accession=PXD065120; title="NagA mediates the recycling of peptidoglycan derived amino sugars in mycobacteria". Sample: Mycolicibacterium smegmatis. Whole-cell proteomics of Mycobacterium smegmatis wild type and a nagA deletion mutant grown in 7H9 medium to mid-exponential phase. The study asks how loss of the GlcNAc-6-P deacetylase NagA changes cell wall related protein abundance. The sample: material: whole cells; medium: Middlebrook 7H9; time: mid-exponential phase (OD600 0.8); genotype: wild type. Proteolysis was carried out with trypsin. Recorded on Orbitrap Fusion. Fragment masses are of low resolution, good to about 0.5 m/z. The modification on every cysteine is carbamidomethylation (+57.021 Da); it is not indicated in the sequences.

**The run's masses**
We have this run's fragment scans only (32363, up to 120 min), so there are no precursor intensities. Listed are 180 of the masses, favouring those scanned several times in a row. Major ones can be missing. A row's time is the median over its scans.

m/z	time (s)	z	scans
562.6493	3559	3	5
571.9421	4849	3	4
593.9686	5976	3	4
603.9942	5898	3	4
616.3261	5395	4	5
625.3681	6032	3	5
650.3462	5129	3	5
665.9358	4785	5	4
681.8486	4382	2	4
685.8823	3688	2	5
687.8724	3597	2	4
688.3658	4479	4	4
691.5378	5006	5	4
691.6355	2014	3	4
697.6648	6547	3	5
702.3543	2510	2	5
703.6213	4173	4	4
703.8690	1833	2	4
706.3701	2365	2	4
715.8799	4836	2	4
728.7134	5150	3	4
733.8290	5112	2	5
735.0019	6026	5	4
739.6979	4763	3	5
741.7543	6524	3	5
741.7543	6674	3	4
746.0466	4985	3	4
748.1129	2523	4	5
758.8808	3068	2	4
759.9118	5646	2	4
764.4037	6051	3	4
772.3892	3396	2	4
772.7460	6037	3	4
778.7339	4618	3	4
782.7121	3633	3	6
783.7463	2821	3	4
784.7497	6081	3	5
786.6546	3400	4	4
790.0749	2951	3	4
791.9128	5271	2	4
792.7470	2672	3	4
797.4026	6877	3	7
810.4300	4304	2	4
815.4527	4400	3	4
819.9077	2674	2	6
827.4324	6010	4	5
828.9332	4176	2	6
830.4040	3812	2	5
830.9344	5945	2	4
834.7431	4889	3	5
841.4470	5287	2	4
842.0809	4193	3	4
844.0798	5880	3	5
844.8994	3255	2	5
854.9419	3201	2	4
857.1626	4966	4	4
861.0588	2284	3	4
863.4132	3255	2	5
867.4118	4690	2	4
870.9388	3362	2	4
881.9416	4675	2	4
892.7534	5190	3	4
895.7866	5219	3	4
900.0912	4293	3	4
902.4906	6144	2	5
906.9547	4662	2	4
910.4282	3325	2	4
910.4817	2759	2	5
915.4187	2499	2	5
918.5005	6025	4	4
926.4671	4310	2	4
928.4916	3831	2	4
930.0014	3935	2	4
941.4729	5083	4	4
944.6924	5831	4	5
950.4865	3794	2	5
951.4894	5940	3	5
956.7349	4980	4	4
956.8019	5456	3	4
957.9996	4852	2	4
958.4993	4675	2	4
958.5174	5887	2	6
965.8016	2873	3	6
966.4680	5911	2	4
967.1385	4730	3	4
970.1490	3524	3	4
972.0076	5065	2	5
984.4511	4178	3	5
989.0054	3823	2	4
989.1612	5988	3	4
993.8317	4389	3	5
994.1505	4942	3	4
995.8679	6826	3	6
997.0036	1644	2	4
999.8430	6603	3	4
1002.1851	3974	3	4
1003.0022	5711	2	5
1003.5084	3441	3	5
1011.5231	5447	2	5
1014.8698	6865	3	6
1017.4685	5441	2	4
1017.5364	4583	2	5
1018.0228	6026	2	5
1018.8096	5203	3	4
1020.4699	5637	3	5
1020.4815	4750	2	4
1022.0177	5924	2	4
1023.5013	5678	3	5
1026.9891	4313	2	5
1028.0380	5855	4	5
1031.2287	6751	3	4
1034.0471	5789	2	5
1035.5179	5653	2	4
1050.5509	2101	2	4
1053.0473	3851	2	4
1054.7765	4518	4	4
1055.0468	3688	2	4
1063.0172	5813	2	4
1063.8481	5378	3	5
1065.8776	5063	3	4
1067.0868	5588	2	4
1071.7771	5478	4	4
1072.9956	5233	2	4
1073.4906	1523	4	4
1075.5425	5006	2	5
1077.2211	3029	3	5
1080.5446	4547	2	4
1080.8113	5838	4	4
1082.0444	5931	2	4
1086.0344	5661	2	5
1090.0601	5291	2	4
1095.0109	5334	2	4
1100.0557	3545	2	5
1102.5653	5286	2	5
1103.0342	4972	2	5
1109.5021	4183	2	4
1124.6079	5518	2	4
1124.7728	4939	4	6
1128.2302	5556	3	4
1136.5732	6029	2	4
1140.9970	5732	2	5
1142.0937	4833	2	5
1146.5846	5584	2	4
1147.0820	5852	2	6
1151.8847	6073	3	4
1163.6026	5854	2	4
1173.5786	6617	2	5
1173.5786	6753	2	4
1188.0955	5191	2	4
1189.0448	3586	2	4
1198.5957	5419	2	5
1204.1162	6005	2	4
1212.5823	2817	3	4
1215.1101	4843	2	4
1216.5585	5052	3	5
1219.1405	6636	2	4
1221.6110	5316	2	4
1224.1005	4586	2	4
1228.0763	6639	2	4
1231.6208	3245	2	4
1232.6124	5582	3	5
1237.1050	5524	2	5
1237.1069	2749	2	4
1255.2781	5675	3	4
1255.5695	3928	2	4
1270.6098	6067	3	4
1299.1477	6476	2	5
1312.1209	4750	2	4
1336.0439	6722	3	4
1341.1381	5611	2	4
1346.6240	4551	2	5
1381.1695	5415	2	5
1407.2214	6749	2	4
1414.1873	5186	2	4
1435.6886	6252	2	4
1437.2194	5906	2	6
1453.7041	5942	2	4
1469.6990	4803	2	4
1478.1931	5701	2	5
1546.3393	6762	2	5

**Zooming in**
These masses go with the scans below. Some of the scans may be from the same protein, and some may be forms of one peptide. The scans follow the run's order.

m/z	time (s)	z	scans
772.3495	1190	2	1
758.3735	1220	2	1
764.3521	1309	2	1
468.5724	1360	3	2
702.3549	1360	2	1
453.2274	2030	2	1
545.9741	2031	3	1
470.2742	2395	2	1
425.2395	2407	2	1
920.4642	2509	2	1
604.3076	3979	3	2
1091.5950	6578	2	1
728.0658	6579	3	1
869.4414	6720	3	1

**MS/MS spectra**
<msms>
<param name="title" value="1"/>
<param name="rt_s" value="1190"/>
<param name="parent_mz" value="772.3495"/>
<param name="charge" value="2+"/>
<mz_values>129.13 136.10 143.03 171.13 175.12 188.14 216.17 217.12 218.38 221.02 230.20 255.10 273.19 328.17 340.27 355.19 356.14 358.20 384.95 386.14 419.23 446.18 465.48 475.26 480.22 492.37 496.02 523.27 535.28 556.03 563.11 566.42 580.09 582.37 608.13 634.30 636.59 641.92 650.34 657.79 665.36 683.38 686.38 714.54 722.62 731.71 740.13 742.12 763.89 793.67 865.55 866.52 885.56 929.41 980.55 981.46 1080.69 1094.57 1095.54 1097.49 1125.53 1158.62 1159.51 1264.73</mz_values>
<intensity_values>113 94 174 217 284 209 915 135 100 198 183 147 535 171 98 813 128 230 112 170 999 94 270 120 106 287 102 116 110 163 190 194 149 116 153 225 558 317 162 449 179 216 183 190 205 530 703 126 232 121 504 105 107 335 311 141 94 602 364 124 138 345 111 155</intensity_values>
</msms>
Best candidate: NTGINDGGTSAHPM(ox)R, 0.99
Protein: Biotin sulfoxide reductase bisC (Molybdopterin oxidoreductase) (bisC, I7G9A9)
Fragment matches: 419.23 -> y3; 216.17 -> b2; 636.59 -> y12^2; 273.19 -> b3; 1158.62 -> y11; 929.41 -> y9; 175.12 -> y1; 465.48 -> y9^2; 358.20 -> a4; 188.14 -> a2; 386.14 -> b4; 255.10 -> b3-H2O; 1125.53 -> b12; 1097.49 -> a12; 1159.51 -> y11 iso1

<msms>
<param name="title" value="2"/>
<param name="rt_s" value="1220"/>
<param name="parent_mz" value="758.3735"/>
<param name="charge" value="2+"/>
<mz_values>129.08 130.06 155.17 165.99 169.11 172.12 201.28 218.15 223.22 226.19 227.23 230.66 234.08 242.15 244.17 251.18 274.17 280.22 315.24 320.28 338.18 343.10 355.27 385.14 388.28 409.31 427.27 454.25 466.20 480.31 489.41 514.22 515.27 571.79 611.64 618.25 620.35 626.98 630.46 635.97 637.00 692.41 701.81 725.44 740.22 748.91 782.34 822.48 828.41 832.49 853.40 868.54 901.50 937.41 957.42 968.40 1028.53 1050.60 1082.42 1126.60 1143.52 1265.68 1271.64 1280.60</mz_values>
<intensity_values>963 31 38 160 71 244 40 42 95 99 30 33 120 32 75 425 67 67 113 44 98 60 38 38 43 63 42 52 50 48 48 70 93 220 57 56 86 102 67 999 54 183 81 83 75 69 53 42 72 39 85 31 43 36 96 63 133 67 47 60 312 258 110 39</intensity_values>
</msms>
Best candidate: LHSQLDGGATSQSSK, 0.99
Protein: Biotin sulfoxide reductase bisC (Molybdopterin oxidoreductase) (bisC, I7G9A9)
Fragment matches: 129.08 -> y1-H2O; 251.18 -> b2; 1265.68 -> y13; 234.08 -> y2; 338.18 -> b3; 223.22 -> a2; 620.35 -> y6-NH3; 701.81 -> y14^2; 466.20 -> b4; 320.28 -> b3-H2O; 822.48 -> y9; 937.41 -> y10

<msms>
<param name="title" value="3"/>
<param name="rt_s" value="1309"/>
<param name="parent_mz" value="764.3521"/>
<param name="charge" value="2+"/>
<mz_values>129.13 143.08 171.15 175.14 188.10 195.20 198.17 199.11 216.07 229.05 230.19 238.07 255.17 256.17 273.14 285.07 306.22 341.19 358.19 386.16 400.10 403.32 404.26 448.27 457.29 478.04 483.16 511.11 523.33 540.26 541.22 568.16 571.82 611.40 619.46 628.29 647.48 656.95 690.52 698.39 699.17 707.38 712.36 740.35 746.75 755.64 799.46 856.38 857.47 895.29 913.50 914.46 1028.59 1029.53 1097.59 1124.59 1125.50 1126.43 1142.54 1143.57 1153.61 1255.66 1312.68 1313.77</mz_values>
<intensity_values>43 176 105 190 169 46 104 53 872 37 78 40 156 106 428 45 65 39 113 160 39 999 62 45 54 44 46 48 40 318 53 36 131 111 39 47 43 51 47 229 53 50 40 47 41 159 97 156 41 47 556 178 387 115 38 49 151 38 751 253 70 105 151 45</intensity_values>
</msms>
Compared with scan 1, this peptide measures about 15.99 Da lighter. Shared peaks include that scan's b2, b3, b4, b12 and y1. Shifted by that mass, divided by the ion's charge: scan 1's y3 to 403.32, y9 to 913.50, y9^2 to 457.29, y11 to 1142.54, y12^2 to 628.29.
Best candidate: NTGINDGGTSAHPMR, 0.99
Protein: Biotin sulfoxide reductase bisC (Molybdopterin oxidoreductase) (bisC, I7G9A9)
Fragment matches: 403.32 -> y3; 216.07 -> b2; 1142.54 -> y11; 913.50 -> y9; 273.14 -> b3; 1028.59 -> y10; 540.26 -> y4; 1143.57 -> y11 iso1; 698.39 -> y6; 175.14 -> y1; 914.46 -> y9 iso1; 188.10 -> a2; 386.16 -> b4; 755.64 -> prec-H2O^2; 856.38 -> y8; 255.17 -> b3-H2O; 1125.50 -> b12; 1312.68 -> y13; 571.82 -> y11^2; 1029.53 -> y10 iso1; 358.19 -> a4; 611.40 -> y5; 1255.66 -> y12; 198.17 -> b2-H2O; 799.46 -> y7; 306.22 -> y2; 404.26 -> y3 iso1; 457.29 -> y9^2; 541.22 -> y4 iso1; 656.95 -> y13^2; 707.38 -> y14^2; 1124.59 -> y11-H2O; 628.29 -> y12^2; 483.16 -> b5-NH3; 448.27 -> y9-H2O^2; 1313.77 -> y13 iso1; 857.47 -> y8 iso1; 712.36 -> b8-NH3; 523.33 -> y4-NH3; 1097.59 -> a12; 1126.43 -> b12 iso1

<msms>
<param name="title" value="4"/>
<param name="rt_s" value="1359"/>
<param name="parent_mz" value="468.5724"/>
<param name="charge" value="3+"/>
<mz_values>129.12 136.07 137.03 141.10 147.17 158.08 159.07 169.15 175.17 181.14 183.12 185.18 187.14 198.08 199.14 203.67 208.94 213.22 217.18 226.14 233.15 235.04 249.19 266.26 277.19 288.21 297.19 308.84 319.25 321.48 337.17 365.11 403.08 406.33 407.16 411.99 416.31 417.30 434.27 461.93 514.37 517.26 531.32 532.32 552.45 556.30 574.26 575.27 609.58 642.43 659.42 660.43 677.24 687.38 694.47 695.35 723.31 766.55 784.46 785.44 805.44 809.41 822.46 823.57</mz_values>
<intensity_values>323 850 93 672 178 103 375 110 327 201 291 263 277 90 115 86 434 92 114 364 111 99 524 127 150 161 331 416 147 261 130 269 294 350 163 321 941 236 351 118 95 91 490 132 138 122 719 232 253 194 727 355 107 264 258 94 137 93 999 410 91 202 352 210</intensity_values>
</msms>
Best candidate: ADPQAHPLGTPSGR, 0.99
Protein: Biotin sulfoxide reductase bisC (Molybdopterin oxidoreductase) (bisC, I7G9A9)
Fragment matches: 784.46 -> y8; 416.31 -> y4; 574.26 -> y6; 785.44 -> y8 iso1; 159.07 -> a2; 175.17 -> y1; 187.14 -> b2; 687.38 -> y7; 609.58 -> y12^2; 417.30 -> y4 iso1; 575.27 -> y6 iso1; 319.25 -> y3; 556.30 -> y6-H2O; 169.15 -> b2-H2O; 158.08 -> y1-NH3; 517.26 -> y5

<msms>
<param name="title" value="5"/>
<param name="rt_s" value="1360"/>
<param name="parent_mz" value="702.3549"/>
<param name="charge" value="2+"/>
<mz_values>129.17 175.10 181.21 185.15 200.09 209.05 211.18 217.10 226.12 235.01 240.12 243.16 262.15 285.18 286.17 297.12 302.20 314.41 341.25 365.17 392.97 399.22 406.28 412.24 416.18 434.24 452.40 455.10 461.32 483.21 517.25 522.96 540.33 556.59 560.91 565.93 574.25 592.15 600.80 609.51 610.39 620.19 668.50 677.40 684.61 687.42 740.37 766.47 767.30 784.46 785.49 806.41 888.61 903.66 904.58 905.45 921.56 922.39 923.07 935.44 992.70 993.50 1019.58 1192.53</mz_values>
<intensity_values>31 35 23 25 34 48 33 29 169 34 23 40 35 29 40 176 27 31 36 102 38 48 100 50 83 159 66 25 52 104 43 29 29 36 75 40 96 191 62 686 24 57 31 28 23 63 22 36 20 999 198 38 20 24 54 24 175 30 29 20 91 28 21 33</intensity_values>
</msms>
Same neutral mass as scan 4, at another charge and at about the same time. The peaks in common include scan 4's y1, y4, y5, y6, y7, y8 and y12^2.
Best candidate: ADPQAHPLGTPSGR, 0.99
Protein: Biotin sulfoxide reductase bisC (Molybdopterin oxidoreductase) (bisC, I7G9A9)
Fragment matches: 784.46 -> y8; 609.51 -> y12^2; 785.49 -> y8 iso1; 592.15 -> a6; 921.56 -> y9; 483.21 -> b5; 574.25 -> y6; 992.70 -> y10; 416.18 -> y4; 560.91 -> y11^2; 687.42 -> y7; 620.19 -> b6; 461.32 -> y9^2; 412.24 -> b4; 399.22 -> y4-NH3; 517.25 -> y5; 766.47 -> y8-H2O; 175.10 -> y1; 922.39 -> y9 iso1; 302.20 -> y3-NH3; 455.10 -> a5

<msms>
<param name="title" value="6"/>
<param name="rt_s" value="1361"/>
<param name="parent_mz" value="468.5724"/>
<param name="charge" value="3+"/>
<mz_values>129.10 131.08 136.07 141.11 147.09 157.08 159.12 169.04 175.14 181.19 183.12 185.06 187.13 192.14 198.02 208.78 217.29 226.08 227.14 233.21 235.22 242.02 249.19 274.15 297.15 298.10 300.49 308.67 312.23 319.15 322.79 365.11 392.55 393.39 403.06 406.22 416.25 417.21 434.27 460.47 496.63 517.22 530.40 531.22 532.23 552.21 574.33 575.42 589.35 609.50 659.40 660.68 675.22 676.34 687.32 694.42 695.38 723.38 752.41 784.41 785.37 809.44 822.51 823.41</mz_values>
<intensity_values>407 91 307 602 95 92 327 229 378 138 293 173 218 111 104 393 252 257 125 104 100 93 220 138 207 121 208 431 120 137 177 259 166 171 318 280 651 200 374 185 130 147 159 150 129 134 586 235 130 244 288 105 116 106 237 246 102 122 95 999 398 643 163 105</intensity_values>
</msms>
The same precursor as scan 4 and at about the same time. Recurring here: that scan's y1, y3, y4, y5, y6, y7, y8 and y12^2.
Best candidate: ADPQAHPLGTPSGR, 0.99
Protein: Biotin sulfoxide reductase bisC (Molybdopterin oxidoreductase) (bisC, I7G9A9)
Fragment matches: 784.41 -> y8; 416.25 -> y4; 574.33 -> y6; 785.37 -> y8 iso1; 208.78 -> y4^2; 175.14 -> y1; 159.12 -> a2; 609.50 -> y12^2; 687.32 -> y7; 575.42 -> y6 iso1; 169.04 -> b2-H2O; 187.13 -> b2; 417.21 -> y4 iso1; 517.22 -> y5; 319.15 -> y3; 157.08 -> y1-H2O

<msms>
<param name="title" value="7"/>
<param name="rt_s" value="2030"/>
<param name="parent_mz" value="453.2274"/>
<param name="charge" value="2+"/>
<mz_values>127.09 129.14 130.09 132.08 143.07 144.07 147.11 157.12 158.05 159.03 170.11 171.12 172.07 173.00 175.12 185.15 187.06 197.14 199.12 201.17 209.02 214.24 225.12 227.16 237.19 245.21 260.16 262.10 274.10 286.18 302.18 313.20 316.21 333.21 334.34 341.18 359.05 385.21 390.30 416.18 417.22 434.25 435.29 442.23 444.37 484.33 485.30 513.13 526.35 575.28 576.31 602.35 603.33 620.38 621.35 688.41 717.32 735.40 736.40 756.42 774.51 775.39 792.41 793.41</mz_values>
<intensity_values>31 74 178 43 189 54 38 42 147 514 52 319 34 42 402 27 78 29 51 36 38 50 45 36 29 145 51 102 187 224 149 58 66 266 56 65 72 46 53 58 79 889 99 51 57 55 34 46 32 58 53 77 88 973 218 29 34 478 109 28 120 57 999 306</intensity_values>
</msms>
Best candidate: LGDWTASR, 0.99
Protein: DUF3052 domain-containing protein (MSMEI_4221, I7G4W9)
Fragment matches: 792.41 -> y7; 620.38 -> y5; 434.25 -> y4; 159.03 -> immonium W; 735.40 -> y6; 175.12 -> y1; 171.12 -> b2; 793.41 -> y7 iso1; 333.21 -> y3; 286.18 -> b3; 621.35 -> y5 iso1; 143.07 -> a2; 158.05 -> y1-NH3; 245.21 -> y2-NH3; 736.40 -> y6 iso1; 262.10 -> y2; 435.29 -> y4 iso1; 603.33 -> y5-NH3; 417.22 -> y4-NH3; 602.35 -> y5-H2O; 316.21 -> y3-NH3; 416.18 -> y4-H2O; 157.12 -> y1-H2O; 717.32 -> y6-H2O

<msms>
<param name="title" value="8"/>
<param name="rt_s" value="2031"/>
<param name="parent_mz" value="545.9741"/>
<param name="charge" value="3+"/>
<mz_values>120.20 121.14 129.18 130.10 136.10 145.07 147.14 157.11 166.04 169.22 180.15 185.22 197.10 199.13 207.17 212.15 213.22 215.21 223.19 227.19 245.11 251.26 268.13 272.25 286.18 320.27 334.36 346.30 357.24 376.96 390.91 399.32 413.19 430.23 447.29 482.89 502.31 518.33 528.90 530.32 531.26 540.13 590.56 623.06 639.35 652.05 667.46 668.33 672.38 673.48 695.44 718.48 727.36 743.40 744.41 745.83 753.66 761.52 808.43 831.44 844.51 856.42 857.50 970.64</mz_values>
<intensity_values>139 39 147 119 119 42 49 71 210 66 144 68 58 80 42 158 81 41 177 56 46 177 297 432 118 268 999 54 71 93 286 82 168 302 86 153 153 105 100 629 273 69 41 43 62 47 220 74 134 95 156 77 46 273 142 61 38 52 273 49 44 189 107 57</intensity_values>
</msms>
Best candidate: RYPLHLLANQPASR, 0.99
Protein: Biotin sulfoxide reductase bisC (Molybdopterin oxidoreductase) (bisC, I7G9A9)
Fragment matches: 334.36 -> b5^2; 530.32 -> b4; 430.23 -> y4; 390.91 -> b6^2; 531.26 -> b4 iso1; 743.40 -> y7; 320.27 -> b2; 667.46 -> b5; 856.42 -> y8; 413.19 -> y4-NH3; 502.31 -> a4; 482.89 -> b8^2; 129.18 -> a1; 744.41 -> y7 iso1; 672.38 -> y6; 136.10 -> immonium Y; 857.50 -> y8 iso1; 447.29 -> b7^2; 399.32 -> b3-H2O; 668.33 -> b5 iso1; 157.11 -> y1-H2O; 639.35 -> a5; 245.11 -> y2-NH3

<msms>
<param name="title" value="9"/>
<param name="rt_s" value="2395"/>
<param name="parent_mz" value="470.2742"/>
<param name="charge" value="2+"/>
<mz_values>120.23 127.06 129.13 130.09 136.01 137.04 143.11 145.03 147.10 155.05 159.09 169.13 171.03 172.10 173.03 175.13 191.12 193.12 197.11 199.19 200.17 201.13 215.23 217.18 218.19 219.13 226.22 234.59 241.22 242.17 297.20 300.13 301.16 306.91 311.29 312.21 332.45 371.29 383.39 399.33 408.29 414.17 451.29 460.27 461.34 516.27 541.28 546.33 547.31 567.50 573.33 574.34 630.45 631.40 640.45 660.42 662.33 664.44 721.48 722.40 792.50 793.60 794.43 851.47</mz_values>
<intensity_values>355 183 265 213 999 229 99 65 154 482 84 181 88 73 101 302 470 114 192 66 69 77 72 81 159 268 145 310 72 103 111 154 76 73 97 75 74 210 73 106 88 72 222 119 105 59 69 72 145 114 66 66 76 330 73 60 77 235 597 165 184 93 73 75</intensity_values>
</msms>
Best candidate: FAGPVPPVR, 0.99
Protein: Biotin sulfoxide reductase bisC (Molybdopterin oxidoreductase) (bisC, I7G9A9)
Fragment matches: 721.48 -> y7; 191.12 -> a2; 234.59 -> y4^2; 175.13 -> y1; 219.13 -> b2; 664.44 -> y6; 451.29 -> y4-NH3; 371.29 -> y3; 792.50 -> y8; 722.40 -> y7 iso1; 567.50 -> y5; 793.60 -> y8 iso1; 201.13 -> b2-H2O

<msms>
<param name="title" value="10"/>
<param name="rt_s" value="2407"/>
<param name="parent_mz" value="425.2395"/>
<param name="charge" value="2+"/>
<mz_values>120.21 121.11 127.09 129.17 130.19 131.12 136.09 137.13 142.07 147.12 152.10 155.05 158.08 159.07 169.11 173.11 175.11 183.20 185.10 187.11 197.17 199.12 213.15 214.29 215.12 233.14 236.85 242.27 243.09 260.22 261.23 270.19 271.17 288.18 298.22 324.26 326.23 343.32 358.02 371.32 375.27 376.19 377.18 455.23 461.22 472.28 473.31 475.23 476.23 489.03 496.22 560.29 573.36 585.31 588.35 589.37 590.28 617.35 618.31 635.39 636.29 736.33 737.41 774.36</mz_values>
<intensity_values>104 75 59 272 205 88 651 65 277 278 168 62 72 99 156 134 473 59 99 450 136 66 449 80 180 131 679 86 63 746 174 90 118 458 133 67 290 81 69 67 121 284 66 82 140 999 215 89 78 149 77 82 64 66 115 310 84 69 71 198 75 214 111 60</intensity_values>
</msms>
Best candidate: LTYPDIK, 0.99
Protein: Biotin sulfoxide reductase bisC (Molybdopterin oxidoreductase) (bisC, I7G9A9)
Fragment matches: 472.28 -> y4; 260.22 -> y2; 236.85 -> y4^2; 136.09 -> immonium Y; 187.11 -> a2; 147.12 -> y1; 129.17 -> y1-H2O; 473.31 -> y4 iso1; 736.33 -> y6; 635.39 -> y5; 215.12 -> b2; 197.17 -> b2-H2O; 375.27 -> y3; 737.41 -> y6 iso1; 475.23 -> b4; 242.27 -> y2-H2O; 455.23 -> y4-NH3; 636.29 -> y5 iso1; 618.31 -> y5-NH3; 617.35 -> y5-H2O

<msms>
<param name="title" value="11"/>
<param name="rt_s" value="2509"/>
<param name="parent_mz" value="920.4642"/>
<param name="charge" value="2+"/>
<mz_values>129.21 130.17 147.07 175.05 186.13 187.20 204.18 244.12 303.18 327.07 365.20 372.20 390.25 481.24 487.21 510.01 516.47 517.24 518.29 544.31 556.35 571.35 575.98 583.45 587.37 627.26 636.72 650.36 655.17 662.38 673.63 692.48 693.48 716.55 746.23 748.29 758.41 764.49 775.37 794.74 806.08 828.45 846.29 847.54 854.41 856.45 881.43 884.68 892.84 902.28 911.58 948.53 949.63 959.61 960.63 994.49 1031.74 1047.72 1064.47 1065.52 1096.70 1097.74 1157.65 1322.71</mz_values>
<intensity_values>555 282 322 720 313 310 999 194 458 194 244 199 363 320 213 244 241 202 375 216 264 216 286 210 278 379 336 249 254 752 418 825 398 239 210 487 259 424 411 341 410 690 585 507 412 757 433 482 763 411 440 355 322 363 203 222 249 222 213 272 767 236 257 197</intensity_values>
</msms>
Best candidate: AGTDGNQVHLALGSGASVGK with an M+1 precursor, 0.90
Protein: Beta sliding clamp (dnaN, A0QND6)
Fragment matches: 204.18 -> y2; 1096.70 -> y12; 662.38 -> y8; 846.29 -> y10; 129.21 -> b2 or y1-H2O; 748.29 -> y16^2; 884.68 -> y19^2; 303.18 -> y3; 775.37 -> y9; 627.26 -> b7-NH3; 518.29 -> y6; 390.25 -> y4; 959.61 -> y11; 147.07 -> y1; 186.13 -> y2-H2O; 587.37 -> y7-H2O; 758.41 -> y9-NH3; 1097.74 -> y12 iso1; 1064.47 -> b11; 960.63 -> y11 iso1; 372.20 -> y4-H2O; 327.07 -> b4-H2O

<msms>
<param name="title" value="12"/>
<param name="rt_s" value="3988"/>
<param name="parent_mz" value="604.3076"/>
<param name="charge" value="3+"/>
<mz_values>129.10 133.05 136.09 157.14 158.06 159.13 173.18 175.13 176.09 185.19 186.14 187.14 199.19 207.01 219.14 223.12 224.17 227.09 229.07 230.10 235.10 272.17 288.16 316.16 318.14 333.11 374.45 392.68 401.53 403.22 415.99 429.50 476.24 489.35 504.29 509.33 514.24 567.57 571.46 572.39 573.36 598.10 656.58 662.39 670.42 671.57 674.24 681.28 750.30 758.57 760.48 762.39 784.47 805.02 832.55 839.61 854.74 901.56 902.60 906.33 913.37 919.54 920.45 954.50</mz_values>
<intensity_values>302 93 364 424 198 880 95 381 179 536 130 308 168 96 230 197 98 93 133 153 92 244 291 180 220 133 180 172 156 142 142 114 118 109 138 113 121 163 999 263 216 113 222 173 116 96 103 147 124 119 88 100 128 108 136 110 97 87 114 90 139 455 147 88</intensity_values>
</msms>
Best candidate: SPEWAAHISGLSADTLR, 0.98
Protein: Biotin sulfoxide reductase bisC (Molybdopterin oxidoreductase) (bisC, I7G9A9)
Fragment matches: 571.46 -> b5; 159.13 -> immonium W; 185.19 -> b2; 919.54 -> y9; 157.14 -> a2 or y1-H2O; 175.13 -> y1; 288.16 -> y2 or y5^2; 572.39 -> b5 iso1; 656.58 -> y13^2; 662.39 -> y6; 920.45 -> y9 iso1; 504.29 -> y4; 832.55 -> y8; 762.39 -> b15^2

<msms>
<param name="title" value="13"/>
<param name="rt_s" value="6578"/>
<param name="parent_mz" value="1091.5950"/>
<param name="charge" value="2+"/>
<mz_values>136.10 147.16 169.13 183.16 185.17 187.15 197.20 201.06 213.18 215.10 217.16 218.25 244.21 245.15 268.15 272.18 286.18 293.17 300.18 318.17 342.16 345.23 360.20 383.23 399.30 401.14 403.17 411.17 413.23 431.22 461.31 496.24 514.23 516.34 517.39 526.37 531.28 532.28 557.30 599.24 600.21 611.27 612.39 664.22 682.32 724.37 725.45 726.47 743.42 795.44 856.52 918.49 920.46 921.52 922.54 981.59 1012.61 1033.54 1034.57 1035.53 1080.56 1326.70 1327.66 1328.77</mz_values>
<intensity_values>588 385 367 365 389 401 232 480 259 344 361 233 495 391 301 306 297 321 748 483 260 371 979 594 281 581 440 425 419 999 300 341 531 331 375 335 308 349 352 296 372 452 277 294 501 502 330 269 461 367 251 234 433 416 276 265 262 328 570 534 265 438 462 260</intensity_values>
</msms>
Best candidate: LMDAITPLAEDGVIWVLTPK, 0.99
Protein: DUF3052 domain-containing protein (MSMEI_4221, I7G4W9)
Fragment matches: 431.22 -> b4; 360.20 -> b3; 724.37 -> b7-H2O; 244.21 -> y2; 1327.66 -> y12; 743.42 -> y6; 1326.70 -> b13; 413.23 -> b4-H2O; 147.16 -> y1; 345.23 -> y3; 217.16 -> a2; 557.30 -> y5; 516.34 -> a5; 664.22 -> y12^2; 1012.61 -> y9; 1328.77 -> y12 iso1; 342.16 -> b3-H2O; 856.52 -> y7

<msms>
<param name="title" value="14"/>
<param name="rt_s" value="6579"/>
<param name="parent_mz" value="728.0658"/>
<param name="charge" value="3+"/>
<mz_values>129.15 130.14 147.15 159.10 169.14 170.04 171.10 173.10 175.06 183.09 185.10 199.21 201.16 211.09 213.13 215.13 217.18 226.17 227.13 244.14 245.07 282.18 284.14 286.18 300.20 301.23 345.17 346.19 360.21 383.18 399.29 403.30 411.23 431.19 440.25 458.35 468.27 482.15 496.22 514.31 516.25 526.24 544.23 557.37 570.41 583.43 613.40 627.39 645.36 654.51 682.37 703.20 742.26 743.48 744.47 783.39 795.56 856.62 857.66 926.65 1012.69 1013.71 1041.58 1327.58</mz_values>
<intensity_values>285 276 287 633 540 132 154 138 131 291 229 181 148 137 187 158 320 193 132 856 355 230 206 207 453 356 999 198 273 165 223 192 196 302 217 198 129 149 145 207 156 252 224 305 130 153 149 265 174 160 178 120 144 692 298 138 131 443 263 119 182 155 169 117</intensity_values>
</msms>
The same neutral mass as scan 13, at another charge and at about the same time. Shared peaks include that scan's y1, y2, y3, y5, y6, y7, y9 and y12.
Best candidate: LMDAITPLAEDGVIWVLTPK, 0.99
Protein: DUF3052 domain-containing protein (MSMEI_4221, I7G4W9)
Fragment matches: 345.17 -> y3; 244.14 -> y2; 743.48 -> y6; 159.10 -> immonium W; 856.62 -> y7; 217.18 -> a2; 557.37 -> y5; 431.19 -> b4; 744.47 -> y6 iso1; 147.15 -> y1; 129.15 -> y1-H2O; 360.21 -> b3; 627.39 -> b6-H2O; 857.66 -> y7 iso1; 526.24 -> b5-H2O; 544.23 -> b5; 440.25 -> y4-H2O; 458.35 -> y4; 226.17 -> y2-H2O; 1012.69 -> y9; 645.36 -> b6; 516.25 -> a5; 742.26 -> b7; 173.10 -> y3^2; 926.65 -> b9; 1327.58 -> y12

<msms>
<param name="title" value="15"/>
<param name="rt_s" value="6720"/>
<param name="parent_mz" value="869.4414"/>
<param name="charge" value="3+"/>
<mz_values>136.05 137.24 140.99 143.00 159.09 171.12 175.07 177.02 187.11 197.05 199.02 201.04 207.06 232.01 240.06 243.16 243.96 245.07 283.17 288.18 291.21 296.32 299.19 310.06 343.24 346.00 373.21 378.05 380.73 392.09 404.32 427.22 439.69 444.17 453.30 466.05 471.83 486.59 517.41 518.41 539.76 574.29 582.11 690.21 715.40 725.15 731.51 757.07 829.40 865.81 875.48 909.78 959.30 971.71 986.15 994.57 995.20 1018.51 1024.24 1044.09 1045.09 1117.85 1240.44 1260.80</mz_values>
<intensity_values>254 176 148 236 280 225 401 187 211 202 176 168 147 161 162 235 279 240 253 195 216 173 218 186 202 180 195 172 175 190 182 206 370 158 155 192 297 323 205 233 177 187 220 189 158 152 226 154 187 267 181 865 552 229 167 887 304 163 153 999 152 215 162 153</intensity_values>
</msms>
Best candidate: GADEFVAVSWDELTDLLATELRR, 0.99
Protein: Biotin sulfoxide reductase bisC (Molybdopterin oxidoreductase) (bisC, I7G9A9)
Fragment matches: 1044.09 -> y18^2; 994.57 -> y17^2; 909.78 -> y15^2; 959.30 -> y16^2; 175.07 -> y1; 486.59 -> y8^2; 159.09 -> immonium W; 243.96 -> b3; 865.81 -> y14^2 or b16-H2O^2; 971.71 -> y8; 1117.85 -> y19^2; 427.22 -> y3-NH3; 373.21 -> b4 or y6^2; 690.21 -> b7; 444.17 -> y3; 715.40 -> y12^2

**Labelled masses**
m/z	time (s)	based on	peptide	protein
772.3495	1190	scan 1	NTGINDGGTSAHPM(ox)R	bisC
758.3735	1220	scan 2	LHSQLDGGATSQSSK	bisC
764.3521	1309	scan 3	NTGINDGGTSAHPMR	bisC
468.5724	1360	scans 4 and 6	ADPQAHPLGTPSGR	bisC
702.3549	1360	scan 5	ADPQAHPLGTPSGR	bisC
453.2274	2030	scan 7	LGDWTASR	DUF3052 domain-containing protein (I7G4W9)
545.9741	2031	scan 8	RYPLHLLANQPASR	bisC
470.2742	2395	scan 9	FAGPVPPVR	bisC
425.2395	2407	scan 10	LTYPDIK	bisC
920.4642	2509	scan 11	AGTDGNQVHLALGSGASVGK with an M+1 precursor	dnaN
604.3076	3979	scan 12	SPEWAAHISGLSADTLR	bisC
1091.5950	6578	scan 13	LMDAITPLAEDGVIWVLTPK	DUF3052 domain-containing protein (I7G4W9)
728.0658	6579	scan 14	LMDAITPLAEDGVIWVLTPK	DUF3052 domain-containing protein (I7G4W9)
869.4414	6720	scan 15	GADEFVAVSWDELTDLLATELRR	bisC

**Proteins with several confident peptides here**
- Scans 1, 2, 3, 4, 5, 6, 8, 9, 10, 12 and 15: 8 peptides of Biotin sulfoxide reductase bisC (Molybdopterin oxidoreductase) (bisC, I7G9A9). These scans cover residues 73-95, 188-202, 285-301, 406-412, 565-578, 614-642 and 744-752 of its 763 residues.
- Scans 7, 13 and 14: 2 peptides of DUF3052 domain-containing protein (MSMEI_4221, I7G4W9). These scans cover residues 77-96 and 125-132 of its 145 residues.